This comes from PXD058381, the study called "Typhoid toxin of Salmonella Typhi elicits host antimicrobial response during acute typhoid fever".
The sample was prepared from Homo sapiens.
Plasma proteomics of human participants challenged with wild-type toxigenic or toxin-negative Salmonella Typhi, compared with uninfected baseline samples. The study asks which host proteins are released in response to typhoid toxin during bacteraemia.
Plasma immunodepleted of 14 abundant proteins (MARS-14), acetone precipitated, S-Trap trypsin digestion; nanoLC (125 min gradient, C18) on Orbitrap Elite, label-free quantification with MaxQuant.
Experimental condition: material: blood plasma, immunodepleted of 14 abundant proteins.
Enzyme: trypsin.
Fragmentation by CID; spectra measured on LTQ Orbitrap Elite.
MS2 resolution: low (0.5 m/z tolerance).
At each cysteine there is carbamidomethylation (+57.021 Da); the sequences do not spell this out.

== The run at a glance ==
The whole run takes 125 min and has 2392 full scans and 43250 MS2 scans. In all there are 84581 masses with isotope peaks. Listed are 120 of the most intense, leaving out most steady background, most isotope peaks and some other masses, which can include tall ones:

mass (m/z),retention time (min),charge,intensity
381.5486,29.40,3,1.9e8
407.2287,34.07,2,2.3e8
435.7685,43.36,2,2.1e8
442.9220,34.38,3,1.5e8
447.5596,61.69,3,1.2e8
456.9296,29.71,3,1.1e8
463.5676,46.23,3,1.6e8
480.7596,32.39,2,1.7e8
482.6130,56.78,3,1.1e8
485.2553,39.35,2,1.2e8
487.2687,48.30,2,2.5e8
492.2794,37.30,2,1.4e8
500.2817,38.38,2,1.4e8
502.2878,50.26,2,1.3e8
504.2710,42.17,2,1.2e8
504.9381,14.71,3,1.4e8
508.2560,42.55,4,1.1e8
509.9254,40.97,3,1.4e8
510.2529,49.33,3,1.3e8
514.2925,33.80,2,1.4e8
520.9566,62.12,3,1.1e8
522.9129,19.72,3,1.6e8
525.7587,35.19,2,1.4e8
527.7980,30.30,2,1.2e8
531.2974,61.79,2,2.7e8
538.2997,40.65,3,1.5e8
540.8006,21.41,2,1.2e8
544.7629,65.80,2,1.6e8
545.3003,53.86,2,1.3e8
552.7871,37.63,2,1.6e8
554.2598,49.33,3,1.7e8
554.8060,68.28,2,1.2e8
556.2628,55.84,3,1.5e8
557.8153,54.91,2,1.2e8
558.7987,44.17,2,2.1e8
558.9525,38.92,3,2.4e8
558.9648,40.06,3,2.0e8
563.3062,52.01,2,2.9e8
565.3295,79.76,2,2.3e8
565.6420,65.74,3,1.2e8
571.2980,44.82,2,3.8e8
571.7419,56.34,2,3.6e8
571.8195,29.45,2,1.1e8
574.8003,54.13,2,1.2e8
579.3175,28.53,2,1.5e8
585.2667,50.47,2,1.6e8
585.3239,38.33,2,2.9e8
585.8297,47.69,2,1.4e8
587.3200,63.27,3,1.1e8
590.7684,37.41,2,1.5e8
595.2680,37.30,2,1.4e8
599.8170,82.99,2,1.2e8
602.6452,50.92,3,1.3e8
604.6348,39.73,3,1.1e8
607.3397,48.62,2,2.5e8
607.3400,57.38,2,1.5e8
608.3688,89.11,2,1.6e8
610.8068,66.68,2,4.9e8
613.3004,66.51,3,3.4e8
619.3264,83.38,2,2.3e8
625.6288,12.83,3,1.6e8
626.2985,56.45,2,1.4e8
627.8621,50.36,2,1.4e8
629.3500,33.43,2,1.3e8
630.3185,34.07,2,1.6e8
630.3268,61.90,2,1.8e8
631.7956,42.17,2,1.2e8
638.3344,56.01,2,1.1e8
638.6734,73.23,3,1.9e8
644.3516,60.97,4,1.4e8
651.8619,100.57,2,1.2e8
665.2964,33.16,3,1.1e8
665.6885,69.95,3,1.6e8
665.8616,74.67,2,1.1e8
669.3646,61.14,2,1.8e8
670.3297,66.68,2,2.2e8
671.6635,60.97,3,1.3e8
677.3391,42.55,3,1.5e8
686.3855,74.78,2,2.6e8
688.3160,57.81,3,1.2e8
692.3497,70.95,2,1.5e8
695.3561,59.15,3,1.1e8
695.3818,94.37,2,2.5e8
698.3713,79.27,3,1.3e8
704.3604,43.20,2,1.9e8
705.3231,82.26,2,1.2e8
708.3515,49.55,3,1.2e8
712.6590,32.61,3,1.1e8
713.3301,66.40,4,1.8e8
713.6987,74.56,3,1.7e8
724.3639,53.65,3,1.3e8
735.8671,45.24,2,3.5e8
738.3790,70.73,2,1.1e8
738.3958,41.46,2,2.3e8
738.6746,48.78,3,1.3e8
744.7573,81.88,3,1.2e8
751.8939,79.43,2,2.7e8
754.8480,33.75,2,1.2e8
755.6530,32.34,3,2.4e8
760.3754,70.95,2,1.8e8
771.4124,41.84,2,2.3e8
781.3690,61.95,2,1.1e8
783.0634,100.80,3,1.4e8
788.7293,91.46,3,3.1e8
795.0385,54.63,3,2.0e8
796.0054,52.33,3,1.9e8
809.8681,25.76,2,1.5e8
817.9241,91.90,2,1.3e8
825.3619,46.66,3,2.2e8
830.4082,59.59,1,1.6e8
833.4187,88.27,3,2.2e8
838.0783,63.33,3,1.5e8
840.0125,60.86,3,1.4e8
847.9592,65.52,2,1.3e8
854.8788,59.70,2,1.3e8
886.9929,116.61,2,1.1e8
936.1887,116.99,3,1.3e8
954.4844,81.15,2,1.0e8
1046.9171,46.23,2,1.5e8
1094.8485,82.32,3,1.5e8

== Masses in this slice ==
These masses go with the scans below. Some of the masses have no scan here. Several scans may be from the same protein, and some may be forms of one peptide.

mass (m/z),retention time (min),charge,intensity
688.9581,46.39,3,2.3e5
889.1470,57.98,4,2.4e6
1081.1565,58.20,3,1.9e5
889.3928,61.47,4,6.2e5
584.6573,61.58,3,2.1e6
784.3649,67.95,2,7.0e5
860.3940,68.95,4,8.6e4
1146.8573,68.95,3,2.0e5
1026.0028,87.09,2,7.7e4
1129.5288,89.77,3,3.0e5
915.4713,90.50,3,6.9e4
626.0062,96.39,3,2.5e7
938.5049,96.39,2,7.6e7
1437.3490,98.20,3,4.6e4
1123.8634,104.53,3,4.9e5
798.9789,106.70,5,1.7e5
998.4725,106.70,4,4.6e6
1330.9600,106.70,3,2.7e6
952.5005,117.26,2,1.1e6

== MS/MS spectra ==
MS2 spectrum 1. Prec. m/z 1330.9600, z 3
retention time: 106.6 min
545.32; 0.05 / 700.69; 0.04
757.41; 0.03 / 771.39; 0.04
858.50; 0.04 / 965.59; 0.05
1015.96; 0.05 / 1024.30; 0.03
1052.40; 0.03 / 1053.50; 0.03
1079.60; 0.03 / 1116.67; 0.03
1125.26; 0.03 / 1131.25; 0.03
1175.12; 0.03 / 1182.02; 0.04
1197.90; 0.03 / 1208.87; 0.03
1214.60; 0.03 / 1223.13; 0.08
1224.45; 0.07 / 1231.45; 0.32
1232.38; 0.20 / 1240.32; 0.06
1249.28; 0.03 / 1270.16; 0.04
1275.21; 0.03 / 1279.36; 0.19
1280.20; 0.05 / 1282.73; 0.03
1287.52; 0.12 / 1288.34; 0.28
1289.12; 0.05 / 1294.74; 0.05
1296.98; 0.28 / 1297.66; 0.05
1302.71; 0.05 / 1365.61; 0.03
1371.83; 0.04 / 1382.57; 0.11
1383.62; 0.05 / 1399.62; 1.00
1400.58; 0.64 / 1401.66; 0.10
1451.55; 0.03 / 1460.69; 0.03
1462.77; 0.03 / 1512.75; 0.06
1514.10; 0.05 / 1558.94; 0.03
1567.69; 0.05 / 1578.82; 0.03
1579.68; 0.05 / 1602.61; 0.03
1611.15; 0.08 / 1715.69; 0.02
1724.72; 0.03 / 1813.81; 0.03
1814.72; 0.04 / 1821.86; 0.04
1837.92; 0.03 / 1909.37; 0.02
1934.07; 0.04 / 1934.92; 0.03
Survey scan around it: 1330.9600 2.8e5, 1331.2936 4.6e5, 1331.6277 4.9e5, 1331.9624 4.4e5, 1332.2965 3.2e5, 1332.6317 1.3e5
Peptide: LHDNQNGWSGDSAPVELILSDETLPAPEFSPEPESGR, probability 0.90
Peak annotations: 545.32 y5, 771.39 y7, 858.50 y8, 965.59 b8, 1052.40 b9, 1125.26 b21++, 1214.60 y11-NH3, 1224.45 b11, 1231.45 y11, 1232.38 y11 isotope, 1240.32 b23++, 1287.52 b24-H2O++ or y36-H2O+++, 1296.98 b24++, 1302.71 y12, 1365.61 b13-NH3, 1382.57 b13, 1383.62 b13 isotope, 1399.62 y13, 1400.58 y13 isotope, 1512.75 y14, 1578.82 b15, 1724.72 y16-H2O, 1934.07 b18, 1934.92 b18 isotope

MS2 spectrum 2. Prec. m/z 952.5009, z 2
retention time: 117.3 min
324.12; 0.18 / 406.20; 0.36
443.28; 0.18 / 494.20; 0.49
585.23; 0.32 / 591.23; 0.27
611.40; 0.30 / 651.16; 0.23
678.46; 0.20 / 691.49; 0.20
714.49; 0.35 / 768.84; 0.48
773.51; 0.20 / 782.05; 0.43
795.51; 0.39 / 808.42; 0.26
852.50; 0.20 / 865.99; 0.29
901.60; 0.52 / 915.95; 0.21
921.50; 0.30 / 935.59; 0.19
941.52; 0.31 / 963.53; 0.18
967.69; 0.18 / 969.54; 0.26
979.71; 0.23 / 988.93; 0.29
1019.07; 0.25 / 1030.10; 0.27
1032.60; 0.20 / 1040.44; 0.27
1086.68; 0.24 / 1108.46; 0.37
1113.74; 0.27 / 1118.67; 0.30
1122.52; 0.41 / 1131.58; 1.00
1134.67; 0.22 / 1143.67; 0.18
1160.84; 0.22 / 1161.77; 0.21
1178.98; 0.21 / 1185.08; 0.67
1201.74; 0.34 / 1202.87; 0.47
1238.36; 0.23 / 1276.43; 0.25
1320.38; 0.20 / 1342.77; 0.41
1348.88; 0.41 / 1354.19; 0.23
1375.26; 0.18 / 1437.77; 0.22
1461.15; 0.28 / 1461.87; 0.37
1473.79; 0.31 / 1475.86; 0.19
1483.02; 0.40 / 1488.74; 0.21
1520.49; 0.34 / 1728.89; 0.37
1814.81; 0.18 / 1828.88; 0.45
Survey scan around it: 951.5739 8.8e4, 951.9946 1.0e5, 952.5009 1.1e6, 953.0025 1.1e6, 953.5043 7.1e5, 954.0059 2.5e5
Peptide: (+27.99)-VTLTCVAPLSGVDFQLR, probability 0.80
Peak annotations: 324.12 b3-H2O, 443.28 b4, 585.23 b5-H2O, 678.46 y5, 773.51 b7, 782.05 y14++, 852.50 b8-H2O, 921.50 y8, 1113.74 y10-H2O, 1131.58 y10, 1202.87 y11, 1461.87 y13, 1488.74 b14

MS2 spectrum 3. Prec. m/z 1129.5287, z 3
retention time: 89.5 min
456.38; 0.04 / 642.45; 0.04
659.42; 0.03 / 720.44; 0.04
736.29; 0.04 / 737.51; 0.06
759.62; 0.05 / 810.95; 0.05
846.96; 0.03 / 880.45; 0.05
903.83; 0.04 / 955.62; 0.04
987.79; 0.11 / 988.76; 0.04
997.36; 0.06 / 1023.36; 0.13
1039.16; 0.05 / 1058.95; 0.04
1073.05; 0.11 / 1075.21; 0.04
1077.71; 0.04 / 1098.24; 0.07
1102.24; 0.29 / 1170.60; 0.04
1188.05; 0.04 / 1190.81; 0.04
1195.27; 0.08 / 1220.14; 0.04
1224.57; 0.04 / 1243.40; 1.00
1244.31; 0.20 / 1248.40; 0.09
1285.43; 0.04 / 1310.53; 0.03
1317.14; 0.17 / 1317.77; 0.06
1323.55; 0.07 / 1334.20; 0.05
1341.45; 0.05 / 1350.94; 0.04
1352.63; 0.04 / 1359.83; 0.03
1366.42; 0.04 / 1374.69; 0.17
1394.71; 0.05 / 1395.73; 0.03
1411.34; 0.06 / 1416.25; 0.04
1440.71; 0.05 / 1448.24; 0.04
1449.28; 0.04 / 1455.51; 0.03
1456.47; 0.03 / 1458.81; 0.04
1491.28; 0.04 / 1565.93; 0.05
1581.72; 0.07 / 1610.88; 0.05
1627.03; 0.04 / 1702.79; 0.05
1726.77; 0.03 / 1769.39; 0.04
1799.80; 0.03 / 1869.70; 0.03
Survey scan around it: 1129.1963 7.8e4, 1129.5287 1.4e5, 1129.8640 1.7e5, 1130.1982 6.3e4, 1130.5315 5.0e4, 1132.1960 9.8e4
Peptide: QPYSYDFPEDVAPALGTSFSHM(+15.99)LGATN(+0.98)PTQK, probability 0.50 or QPYSYDFPEDVAPALGTSFSHM(+15.99)LGATNPTQ(+0.98)K, probability 0.25
The fragments leave the site open.
Peak annotations, assuming the first: 736.29 b6-H2O, 987.79 y19++, 1023.36 y20++, 1073.05 y21++, 1077.71 y10, 1195.27 y23++, 1224.57 b10-H2O, 1243.40 y24++, 1317.14 y25++, 1323.55 b11-H2O, 1341.45 b11, 1374.69 y26++, 1456.47 y27++

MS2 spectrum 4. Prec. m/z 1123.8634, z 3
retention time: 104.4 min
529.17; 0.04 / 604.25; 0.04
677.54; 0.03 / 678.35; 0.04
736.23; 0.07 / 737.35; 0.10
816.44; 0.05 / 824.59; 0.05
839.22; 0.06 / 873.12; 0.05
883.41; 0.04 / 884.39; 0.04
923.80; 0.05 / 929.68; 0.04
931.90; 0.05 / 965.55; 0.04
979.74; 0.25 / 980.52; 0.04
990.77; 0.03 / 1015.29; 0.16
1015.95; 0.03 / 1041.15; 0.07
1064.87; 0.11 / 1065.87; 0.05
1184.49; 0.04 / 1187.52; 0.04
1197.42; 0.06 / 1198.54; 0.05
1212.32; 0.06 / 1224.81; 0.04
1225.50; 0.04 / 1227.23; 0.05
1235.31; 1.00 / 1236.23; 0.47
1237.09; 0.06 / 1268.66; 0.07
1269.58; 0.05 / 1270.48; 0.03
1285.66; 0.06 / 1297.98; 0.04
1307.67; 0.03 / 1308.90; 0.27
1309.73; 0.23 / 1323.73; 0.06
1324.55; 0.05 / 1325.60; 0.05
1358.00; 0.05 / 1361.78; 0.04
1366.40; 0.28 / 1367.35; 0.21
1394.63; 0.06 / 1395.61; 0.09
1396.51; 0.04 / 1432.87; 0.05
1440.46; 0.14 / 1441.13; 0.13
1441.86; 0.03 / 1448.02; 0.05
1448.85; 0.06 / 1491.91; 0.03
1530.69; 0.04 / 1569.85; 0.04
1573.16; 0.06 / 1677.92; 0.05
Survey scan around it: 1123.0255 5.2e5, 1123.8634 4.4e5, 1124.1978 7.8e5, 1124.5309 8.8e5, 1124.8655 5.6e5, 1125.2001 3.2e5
Peptide: QPYSYDFPEDVAPALGTSFSHMLGATNPTQK, probability 0.90
Peak annotations: 736.23 b6-H2O, 737.35 b6-NH3, 816.44 y8, 883.41 b7-H2O, 884.39 b7-NH3, 929.68 y9, 979.74 y19++, 1015.29 y20++, 1064.87 y21++, 1225.50 b10-NH3, 1235.31 y24++, 1308.90 y25++, 1366.40 y26++, 1394.63 b12-H2O, 1395.61 b12-NH3, 1396.51 b12-NH3 isotope, 1440.46 b27-H2O++, 1441.13 b27-NH3++

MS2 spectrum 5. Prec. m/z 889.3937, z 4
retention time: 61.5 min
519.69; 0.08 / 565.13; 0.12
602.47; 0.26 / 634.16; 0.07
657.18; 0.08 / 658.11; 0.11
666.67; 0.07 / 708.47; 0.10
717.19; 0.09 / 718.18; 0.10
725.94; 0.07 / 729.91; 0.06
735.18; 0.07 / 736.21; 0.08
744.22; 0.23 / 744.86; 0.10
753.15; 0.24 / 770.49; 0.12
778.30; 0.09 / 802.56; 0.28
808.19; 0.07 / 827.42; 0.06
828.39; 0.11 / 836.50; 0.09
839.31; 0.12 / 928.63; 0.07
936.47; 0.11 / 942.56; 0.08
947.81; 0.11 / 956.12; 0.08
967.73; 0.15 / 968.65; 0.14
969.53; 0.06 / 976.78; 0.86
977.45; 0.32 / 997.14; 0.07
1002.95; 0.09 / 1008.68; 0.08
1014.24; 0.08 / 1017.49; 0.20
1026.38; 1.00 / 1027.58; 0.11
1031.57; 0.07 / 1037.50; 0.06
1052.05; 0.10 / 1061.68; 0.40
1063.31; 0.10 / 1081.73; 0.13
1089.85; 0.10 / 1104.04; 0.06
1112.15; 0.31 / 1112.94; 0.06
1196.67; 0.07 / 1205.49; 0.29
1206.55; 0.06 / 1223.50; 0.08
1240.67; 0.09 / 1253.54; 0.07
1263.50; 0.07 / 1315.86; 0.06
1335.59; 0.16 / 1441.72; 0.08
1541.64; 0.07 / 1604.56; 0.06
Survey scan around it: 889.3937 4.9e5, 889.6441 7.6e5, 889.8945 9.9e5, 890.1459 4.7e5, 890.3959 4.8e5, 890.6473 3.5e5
Peptide: QCRPN(+0.98)GMWDGETAVCDNGAGHCPNPGISLGAVR, probability 0.80
Peak annotations: 602.47 y6 or b10++, 657.18 b5, 666.67 b11++, 717.19 b12++, 718.18 y14++, 802.56 b14++, 827.42 b7-H2O, 828.39 b7-NH3, 839.31 y17++, 947.81 y27+++ or b26+++, 976.78 y19++, 997.14 b17++, 1014.24 b28+++ or b8-NH3, 1026.38 y20++, 1031.57 b8, 1052.05 b19-H2O++ or b29+++, 1061.68 y21++, 1089.85 b20++ or y31+++, 1112.15 y22++, 1205.49 y24++, 1240.67 y12, 1253.54 y25-H2O++

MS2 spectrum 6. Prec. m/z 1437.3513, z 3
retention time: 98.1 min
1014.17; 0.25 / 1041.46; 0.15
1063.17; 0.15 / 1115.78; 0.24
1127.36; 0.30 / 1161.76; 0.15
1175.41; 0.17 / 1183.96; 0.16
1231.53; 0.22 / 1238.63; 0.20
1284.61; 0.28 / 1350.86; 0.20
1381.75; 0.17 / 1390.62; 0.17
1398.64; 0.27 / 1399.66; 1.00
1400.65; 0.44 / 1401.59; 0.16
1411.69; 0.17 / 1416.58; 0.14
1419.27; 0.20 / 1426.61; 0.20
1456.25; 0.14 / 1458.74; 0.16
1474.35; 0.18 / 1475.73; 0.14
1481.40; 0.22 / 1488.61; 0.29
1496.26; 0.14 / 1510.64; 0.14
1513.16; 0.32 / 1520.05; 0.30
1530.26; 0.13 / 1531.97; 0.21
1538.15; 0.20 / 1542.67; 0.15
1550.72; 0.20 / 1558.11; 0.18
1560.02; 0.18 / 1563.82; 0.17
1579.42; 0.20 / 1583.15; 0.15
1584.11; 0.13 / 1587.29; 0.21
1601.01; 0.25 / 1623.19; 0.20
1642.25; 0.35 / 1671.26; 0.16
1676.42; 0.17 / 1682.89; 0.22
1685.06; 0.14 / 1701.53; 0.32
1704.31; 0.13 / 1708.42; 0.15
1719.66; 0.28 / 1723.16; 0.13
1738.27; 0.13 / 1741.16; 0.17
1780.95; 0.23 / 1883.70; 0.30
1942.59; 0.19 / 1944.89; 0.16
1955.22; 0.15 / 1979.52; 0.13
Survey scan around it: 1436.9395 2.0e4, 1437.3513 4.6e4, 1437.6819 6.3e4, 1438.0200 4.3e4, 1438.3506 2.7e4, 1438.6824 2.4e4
Against scan 1, this peptide measures about 319.17 Da heavier. Shared peaks include scan 1's y11 and y13. Moved by the same mass, divided by the ion's charge: scan 1's b24++ to 1456.25 (b26++ here).
Peptide: YRLHDNQNGWSGDSAPVELILSDETLPAPEFSPEPESGR, probability 0.90
Peak annotations: 1014.17 b18++, 1041.46 b8, 1127.36 b20++, 1231.53 y11, 1284.61 b10 or b23++, 1390.62 b25-H2O++, 1399.66 y13, 1400.65 y13 isotope, 1456.25 b26++, 1883.70 b34++, 1944.89 y18

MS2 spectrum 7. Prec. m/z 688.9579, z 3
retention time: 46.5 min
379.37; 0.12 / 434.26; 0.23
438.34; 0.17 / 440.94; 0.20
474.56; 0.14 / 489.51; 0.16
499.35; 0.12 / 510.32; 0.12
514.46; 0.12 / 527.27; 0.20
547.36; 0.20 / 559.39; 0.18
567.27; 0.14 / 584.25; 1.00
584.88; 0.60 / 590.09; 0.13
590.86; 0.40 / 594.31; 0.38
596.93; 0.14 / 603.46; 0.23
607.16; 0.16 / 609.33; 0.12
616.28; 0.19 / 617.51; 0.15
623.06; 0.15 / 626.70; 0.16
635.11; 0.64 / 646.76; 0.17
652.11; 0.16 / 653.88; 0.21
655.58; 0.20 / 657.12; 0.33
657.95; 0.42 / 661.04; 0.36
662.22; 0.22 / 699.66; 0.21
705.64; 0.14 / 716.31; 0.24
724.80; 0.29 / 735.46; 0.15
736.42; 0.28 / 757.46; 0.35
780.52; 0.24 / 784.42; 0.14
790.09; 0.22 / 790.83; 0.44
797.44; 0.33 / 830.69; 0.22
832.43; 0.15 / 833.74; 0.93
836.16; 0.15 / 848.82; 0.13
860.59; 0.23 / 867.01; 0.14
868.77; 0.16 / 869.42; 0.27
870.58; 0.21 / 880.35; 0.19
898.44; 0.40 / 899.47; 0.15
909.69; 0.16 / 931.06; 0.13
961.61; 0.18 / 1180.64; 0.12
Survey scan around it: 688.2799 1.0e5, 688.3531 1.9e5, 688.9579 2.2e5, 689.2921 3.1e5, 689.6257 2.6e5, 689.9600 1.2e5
Peptide: GGDVASM(+15.99)YTPNAQYCQMR, probability 0.99
Peak annotations: 379.37 y5++, 434.26 y3, 584.25 y9++, 590.86 b12++, 594.31 y4, 616.28 b7-H2O, 635.11 y10++, 716.31 y11++, 736.42 b14++, 757.46 y5, 790.09 y12++, 797.44 b8, 833.74 y13++, 880.35 b16++ or b9-H2O, 898.44 b9, 899.47 b9 isotope, 1180.64 b12

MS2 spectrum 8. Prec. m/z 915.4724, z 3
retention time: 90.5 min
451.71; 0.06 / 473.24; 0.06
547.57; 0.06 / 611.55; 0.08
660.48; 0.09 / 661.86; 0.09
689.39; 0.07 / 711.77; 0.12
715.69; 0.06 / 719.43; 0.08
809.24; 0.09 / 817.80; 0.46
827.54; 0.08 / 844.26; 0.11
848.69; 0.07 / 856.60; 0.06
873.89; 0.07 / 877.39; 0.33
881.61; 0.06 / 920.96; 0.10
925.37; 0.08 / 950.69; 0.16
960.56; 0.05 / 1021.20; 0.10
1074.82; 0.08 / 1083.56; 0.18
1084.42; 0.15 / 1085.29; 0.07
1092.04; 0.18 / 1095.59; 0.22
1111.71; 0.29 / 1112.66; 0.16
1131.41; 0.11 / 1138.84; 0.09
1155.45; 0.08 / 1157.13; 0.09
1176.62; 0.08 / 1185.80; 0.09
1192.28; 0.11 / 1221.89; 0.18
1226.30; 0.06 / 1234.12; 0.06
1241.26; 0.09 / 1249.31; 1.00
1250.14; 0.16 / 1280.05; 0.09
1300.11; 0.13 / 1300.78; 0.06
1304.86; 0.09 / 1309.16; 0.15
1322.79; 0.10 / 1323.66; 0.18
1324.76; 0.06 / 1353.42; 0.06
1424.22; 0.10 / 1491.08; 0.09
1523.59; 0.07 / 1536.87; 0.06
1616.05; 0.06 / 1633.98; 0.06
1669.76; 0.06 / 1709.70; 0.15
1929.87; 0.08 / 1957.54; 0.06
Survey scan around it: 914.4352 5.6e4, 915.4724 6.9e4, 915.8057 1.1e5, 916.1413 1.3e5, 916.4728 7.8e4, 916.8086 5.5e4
Peptide: DAVLRCEGPIPDVTFELLREGETK, probability 0.99
Peak annotations: 473.24 y8++, 611.55 y10++, 711.77 y12++ or b13++, 719.43 y6, 817.80 y14++, 844.26 b7, 873.89 y15++, 877.39 y23+++, 1074.82 y9, 1092.04 b19++, 1095.59 y19++, 1111.71 b10, 1112.66 b10 isotope, 1221.89 y10 or y21-NH3++, 1249.31 b22++, 1280.05 y22++, 1300.11 b23++, 1304.86 y11-H2O, 1322.79 y11, 1323.66 b12, 1324.76 b12 isotope, 1523.59 b14, 1536.87 y13, 1616.05 y14-H2O, 1633.98 y14

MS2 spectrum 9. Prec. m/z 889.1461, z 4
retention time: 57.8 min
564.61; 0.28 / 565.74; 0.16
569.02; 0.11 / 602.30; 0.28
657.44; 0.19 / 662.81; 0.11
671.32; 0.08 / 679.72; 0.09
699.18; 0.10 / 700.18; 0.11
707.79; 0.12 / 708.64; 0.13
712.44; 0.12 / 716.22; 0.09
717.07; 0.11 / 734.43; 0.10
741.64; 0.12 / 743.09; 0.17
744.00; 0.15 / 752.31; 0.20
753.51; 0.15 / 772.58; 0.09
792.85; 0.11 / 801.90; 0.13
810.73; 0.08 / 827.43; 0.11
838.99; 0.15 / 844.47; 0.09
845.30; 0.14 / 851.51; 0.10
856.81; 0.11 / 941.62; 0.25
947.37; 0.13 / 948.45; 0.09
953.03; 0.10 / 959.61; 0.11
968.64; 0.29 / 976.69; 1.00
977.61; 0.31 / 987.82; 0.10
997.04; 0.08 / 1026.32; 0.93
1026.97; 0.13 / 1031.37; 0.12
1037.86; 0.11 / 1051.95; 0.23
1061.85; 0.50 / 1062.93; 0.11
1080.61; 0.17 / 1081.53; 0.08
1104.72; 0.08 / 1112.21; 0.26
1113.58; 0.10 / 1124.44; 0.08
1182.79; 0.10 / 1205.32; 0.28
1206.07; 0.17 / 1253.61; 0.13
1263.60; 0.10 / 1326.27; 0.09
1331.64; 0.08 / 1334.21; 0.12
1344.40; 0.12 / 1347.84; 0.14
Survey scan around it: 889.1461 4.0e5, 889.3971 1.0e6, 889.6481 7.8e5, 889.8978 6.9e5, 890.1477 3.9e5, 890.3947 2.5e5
Peptide: QCRPNGMWDGETAVCDNGAGHCPNPGISLGAVR, probability 0.90
Peak annotations: 602.30 y6, 717.07 b12++, 752.31 b13++, 772.58 y8, 801.90 b14++, 838.99 y17++, 844.47 b7, 851.51 y9-H2O, 976.69 y19++, 1026.32 y20++, 1061.85 y21++, 1080.61 y11, 1081.53 y11 isotope, 1112.21 y22++, 1205.32 y24++, 1331.64 b11

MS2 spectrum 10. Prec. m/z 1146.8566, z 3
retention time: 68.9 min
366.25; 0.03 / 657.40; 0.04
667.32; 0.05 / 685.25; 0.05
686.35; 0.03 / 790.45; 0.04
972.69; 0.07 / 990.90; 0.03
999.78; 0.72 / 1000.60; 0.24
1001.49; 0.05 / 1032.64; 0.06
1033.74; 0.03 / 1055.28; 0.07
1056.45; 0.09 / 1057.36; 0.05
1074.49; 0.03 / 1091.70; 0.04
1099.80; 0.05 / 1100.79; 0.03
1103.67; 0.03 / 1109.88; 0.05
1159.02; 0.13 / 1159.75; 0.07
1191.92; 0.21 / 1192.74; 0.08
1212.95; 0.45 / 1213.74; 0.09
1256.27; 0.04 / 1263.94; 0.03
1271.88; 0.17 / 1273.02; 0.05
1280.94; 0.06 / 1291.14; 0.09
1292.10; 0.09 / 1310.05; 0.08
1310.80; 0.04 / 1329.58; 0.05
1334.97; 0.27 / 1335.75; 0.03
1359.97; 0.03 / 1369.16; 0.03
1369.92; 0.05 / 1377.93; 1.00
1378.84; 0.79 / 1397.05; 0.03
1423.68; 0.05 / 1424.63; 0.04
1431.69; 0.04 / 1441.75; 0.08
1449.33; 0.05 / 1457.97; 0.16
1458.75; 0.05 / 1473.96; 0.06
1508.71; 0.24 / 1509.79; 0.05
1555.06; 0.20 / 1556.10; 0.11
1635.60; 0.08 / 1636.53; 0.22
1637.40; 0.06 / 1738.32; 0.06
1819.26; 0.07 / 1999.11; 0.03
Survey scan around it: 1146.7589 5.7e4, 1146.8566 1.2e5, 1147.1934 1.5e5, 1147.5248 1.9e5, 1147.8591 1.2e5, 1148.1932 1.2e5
Peptide: IYM(+15.99)TCPDCPSSIPTDSSNHQVLEAATESLAK, probability 0.90
Peak annotations: 667.32 b5-H2O, 685.25 b5, 686.35 b5 isotope, 790.45 y8, 999.78 y19++, 1032.64 y10, 1033.74 y10 isotope, 1056.45 y20++, 1099.80 y21++, 1191.92 y23++, 1271.88 y24++, 1377.93 y26++, 1423.68 b12-H2O, 1424.63 b12-H2O isotope, 1441.75 b12, 1457.97 y27++, 1555.06 b28++

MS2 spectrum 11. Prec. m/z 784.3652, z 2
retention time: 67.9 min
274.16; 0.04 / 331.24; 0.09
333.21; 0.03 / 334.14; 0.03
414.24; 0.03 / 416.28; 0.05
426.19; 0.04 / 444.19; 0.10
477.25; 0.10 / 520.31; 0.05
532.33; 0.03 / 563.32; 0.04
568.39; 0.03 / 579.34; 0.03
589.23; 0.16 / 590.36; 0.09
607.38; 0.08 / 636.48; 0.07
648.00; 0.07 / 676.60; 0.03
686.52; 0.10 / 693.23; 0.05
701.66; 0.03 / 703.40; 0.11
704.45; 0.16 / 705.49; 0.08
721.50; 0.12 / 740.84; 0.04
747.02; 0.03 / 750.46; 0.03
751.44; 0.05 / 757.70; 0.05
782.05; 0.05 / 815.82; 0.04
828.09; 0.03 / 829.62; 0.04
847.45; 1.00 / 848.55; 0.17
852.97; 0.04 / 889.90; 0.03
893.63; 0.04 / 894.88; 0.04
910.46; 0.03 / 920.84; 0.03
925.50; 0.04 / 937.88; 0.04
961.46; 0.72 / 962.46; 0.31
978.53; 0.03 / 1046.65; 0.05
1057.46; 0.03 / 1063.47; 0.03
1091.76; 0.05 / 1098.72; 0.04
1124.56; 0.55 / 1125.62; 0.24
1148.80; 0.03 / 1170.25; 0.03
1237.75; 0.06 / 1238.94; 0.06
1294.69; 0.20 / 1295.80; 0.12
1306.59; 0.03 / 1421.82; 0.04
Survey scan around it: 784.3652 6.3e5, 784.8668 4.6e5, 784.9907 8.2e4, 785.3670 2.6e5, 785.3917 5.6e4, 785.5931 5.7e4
Peptide: SWGLYNPCLGSADK, probability 0.99
Peak annotations: 274.16 b2, 331.24 b3, 333.21 y3, 416.28 a4, 426.19 b4-H2O, 444.19 b4, 477.25 y5, 579.34 a5, 589.23 b5-H2O, 590.36 y6, 607.38 b5, 648.00 y12++, 703.40 b6-H2O, 704.45 b6-NH3, 705.49 b6-NH3 isotope, 721.50 b6, 750.46 y7, 847.45 y8, 848.55 y8 isotope, 961.46 y9, 962.46 y9 isotope, 978.53 b8, 1124.56 y10, 1125.62 y10 isotope, 1237.75 y11, 1294.69 y12, 1295.80 y12 isotope, 1306.59 b12

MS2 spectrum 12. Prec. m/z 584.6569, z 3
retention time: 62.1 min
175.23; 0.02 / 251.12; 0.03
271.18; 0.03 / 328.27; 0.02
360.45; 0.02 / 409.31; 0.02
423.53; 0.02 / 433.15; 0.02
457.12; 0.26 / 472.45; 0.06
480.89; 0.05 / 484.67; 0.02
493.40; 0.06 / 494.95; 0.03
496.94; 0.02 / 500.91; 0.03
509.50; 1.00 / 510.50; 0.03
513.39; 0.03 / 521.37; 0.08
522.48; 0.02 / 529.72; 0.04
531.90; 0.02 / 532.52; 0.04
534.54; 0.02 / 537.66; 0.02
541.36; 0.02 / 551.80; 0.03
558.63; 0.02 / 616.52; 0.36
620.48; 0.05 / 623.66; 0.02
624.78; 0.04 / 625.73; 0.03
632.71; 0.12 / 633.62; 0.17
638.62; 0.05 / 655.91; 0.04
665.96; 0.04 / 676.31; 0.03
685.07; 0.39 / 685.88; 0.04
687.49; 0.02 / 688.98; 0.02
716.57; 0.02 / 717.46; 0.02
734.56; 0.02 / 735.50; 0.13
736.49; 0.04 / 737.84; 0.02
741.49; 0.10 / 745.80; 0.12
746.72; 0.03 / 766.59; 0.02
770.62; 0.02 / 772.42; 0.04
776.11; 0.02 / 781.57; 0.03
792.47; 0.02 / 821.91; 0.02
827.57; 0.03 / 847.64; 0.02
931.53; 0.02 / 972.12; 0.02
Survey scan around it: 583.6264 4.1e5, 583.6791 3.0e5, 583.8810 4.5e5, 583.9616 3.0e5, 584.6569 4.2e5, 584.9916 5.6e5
Peptide: (+27.99)-LELHVDGPPPRPQLR, probability 0.85
Peak annotations: 271.18 b2, 457.12 y12+++, 480.89 y8++, 509.50 y9++, 513.39 y4, 521.37 b4, 522.48 b4 isotope, 616.52 y11++, 685.07 y12++, 717.46 b6-H2O, 735.50 b6, 736.49 b6 isotope, 741.49 y13++, 792.47 b7

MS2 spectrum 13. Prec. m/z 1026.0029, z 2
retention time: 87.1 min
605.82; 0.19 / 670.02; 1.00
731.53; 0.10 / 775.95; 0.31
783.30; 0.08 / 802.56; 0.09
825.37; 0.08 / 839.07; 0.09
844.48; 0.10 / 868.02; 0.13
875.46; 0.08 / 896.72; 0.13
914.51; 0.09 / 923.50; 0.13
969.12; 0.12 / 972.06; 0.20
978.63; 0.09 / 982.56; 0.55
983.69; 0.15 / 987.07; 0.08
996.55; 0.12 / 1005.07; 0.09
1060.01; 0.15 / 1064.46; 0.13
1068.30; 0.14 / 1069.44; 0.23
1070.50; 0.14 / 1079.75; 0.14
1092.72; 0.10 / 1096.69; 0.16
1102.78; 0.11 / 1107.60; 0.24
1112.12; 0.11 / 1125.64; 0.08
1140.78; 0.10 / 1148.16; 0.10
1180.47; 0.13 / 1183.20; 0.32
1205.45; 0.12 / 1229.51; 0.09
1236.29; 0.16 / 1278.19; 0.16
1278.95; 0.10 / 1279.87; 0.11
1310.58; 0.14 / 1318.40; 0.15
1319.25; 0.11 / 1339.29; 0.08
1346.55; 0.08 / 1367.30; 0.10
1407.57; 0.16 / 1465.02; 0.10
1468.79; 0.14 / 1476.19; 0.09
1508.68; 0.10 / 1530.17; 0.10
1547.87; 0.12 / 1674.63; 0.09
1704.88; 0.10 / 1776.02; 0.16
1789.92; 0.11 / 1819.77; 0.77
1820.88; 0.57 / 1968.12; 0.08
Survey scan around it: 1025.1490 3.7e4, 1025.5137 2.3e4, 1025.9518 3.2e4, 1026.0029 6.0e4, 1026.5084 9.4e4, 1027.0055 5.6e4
Peptide: (+27.99)-CQPSPDEARPLQALLDGR, probability 0.80
Peak annotations: 670.02 y12++, 775.95 y14++, 825.37 b7-NH3, 868.02 y16++, 982.56 y9, 983.69 y9 isotope, 1069.44 b9, 1070.50 b9 isotope, 1407.57 b12, 1704.88 b15, 1819.77 b16, 1820.88 b16 isotope

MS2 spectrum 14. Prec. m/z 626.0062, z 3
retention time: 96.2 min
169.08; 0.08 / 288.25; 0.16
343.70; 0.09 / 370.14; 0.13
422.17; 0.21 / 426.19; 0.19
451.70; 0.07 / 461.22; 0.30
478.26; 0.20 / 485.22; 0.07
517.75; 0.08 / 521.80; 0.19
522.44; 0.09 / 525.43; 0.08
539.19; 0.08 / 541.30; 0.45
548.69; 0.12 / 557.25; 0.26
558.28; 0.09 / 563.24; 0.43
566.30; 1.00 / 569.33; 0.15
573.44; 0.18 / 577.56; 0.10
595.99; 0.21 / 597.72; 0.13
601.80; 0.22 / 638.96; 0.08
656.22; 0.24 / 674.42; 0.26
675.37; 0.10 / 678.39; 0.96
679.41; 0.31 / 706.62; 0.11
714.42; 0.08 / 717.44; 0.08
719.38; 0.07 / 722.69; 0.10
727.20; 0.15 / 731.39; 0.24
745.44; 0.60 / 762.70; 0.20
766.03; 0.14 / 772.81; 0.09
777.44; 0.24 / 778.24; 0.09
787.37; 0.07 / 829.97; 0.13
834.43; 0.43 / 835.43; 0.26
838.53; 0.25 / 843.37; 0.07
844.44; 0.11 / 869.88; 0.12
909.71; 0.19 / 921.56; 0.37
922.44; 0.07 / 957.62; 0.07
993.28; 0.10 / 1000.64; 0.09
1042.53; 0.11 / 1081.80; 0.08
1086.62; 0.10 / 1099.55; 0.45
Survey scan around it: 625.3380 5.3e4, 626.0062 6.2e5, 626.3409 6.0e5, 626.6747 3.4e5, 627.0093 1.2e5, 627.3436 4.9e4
Peptide: VTLTCVAPLSGVDFQLR, probability 0.99
Peak annotations: 288.25 y2, 461.22 y8++, 478.26 b9++, 517.75 y9++, 521.80 b10++, 541.30 b11-H2O++, 557.25 b5-H2O, 558.28 b5-H2O isotope, 563.24 y4, 566.30 y10++, 601.80 y11++, 674.42 b6, 675.37 b6 isotope, 678.39 y5, 679.41 y5 isotope, 717.44 a7, 745.44 b7, 777.44 y6, 834.43 y7, 835.43 y7 isotope, 838.53 y15++, 921.56 y8, 922.44 y8 isotope, 1042.53 b10, 1099.55 b11

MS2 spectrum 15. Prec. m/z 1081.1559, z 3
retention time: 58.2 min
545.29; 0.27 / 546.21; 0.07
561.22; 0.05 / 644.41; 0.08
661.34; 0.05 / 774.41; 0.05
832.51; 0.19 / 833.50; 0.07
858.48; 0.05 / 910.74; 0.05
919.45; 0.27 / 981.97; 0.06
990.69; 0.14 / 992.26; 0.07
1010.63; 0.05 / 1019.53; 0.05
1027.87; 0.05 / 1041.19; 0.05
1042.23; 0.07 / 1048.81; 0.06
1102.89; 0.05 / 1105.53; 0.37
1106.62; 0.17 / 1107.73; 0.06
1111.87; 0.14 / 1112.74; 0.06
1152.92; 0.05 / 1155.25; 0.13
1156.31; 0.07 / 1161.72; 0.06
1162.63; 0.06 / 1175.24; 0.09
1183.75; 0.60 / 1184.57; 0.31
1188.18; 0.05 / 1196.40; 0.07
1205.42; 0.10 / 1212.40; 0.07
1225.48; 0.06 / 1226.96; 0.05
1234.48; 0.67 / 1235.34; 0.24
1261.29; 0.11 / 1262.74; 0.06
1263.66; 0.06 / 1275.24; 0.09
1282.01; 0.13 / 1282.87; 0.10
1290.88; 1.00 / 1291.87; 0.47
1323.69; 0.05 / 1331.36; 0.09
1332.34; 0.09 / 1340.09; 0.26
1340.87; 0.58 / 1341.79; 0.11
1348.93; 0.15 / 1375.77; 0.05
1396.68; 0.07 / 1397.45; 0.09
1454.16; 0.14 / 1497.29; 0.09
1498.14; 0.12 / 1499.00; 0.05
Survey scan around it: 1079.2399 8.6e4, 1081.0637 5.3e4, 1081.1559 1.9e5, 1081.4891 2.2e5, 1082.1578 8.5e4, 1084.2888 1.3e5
Peptide: CSSNLVLTGSSERECQGNGVWSGTEPICR via the M+1 peak, probability 0.70 or CSSNLVLTGSSERECQGN(+0.98)GVWSGTEPICR, probability 0.15
A deamidated peptide is hard to tell from a heavier isotope of the unmodified one.
Peak annotations, assuming the first: 545.29 y4, 546.21 y4 isotope, 644.41 b6-NH3, 661.34 b6, 774.41 b7, 832.51 y7, 833.50 y7 isotope, 858.48 b8-NH3, 919.45 y8, 990.69 b18++, 1019.53 b10, 1105.53 y9, 1111.87 y19++, 1155.25 y20++, 1161.72 b21++, 1183.75 y21++, 1205.42 b22++, 1234.48 y22++, 1275.24 b24-H2O++, 1290.88 y23++, 1331.36 y24-H2O++, 1348.93 b25++, 1375.77 y12, 1396.68 y25++, 1397.45 b26++, 1497.29 y27++

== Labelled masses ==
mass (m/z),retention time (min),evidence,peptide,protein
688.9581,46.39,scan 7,GGDVASM(+15.99)YTPNAQYCQMR,KLKB1
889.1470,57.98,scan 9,QCRPNGMWDGETAVCDNGAGHCPNPGISLGAVR,C2
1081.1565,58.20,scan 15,CSSNLVLTGSSERECQGNGVWSGTEPICR via the M+1 peak (uncertain),"C2, if the peptide is right"
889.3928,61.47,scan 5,QCRPN(+0.98)GMWDGETAVCDNGAGHCPNPGISLGAVR (uncertain),"C2, if the peptide is right"
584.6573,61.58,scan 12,(+27.99)-LELHVDGPPPRPQLR,A1BG
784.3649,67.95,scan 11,SWGLYNPCLGSADK,C2
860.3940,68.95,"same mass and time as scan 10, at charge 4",IYM(+15.99)TCPDCPSSIPTDSSNHQVLEAATESLAK,FETUB
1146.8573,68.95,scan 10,IYM(+15.99)TCPDCPSSIPTDSSNHQVLEAATESLAK,FETUB
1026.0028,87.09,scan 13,(+27.99)-CQPSPDEARPLQALLDGR (uncertain),"IGFBP3, if the peptide is right"
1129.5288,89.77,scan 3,QPYSYDFPEDVAPALGTSFSHM(+15.99)LGATN(+0.98)PTQK (only a guess),"C2, if the peptide is right"
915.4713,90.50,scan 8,DAVLRCEGPIPDVTFELLREGETK,A1BG
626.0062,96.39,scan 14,VTLTCVAPLSGVDFQLR,A1BG
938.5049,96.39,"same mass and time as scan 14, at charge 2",VTLTCVAPLSGVDFQLR,A1BG
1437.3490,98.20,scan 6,YRLHDNQNGWSGDSAPVELILSDETLPAPEFSPEPESGR,A1BG
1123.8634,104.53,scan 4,QPYSYDFPEDVAPALGTSFSHMLGATNPTQK,C2
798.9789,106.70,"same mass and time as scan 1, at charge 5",LHDNQNGWSGDSAPVELILSDETLPAPEFSPEPESGR,A1BG
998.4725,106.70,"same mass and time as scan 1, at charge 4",LHDNQNGWSGDSAPVELILSDETLPAPEFSPEPESGR,A1BG
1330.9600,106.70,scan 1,LHDNQNGWSGDSAPVELILSDETLPAPEFSPEPESGR,A1BG
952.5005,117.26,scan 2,(+27.99)-VTLTCVAPLSGVDFQLR (uncertain),"A1BG, if the peptide is right"

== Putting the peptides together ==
- Scans 1, 6, 8, 12 and 14: 5 peptides of Alpha-1B-glycoprotein (A1BG, P04217). These scans cover residues 228-244, 281-319, 392-406 and 418-441 of its 495 residues. Scan 2 may belong here too.
- Scans 4, 9 and 11: 3 peptides of Complement C2 (C2, P06681). These scans cover residues 130-162, 206-236 and 698-711 of its 752 residues. Scans 3, 5 and 15 may belong here too.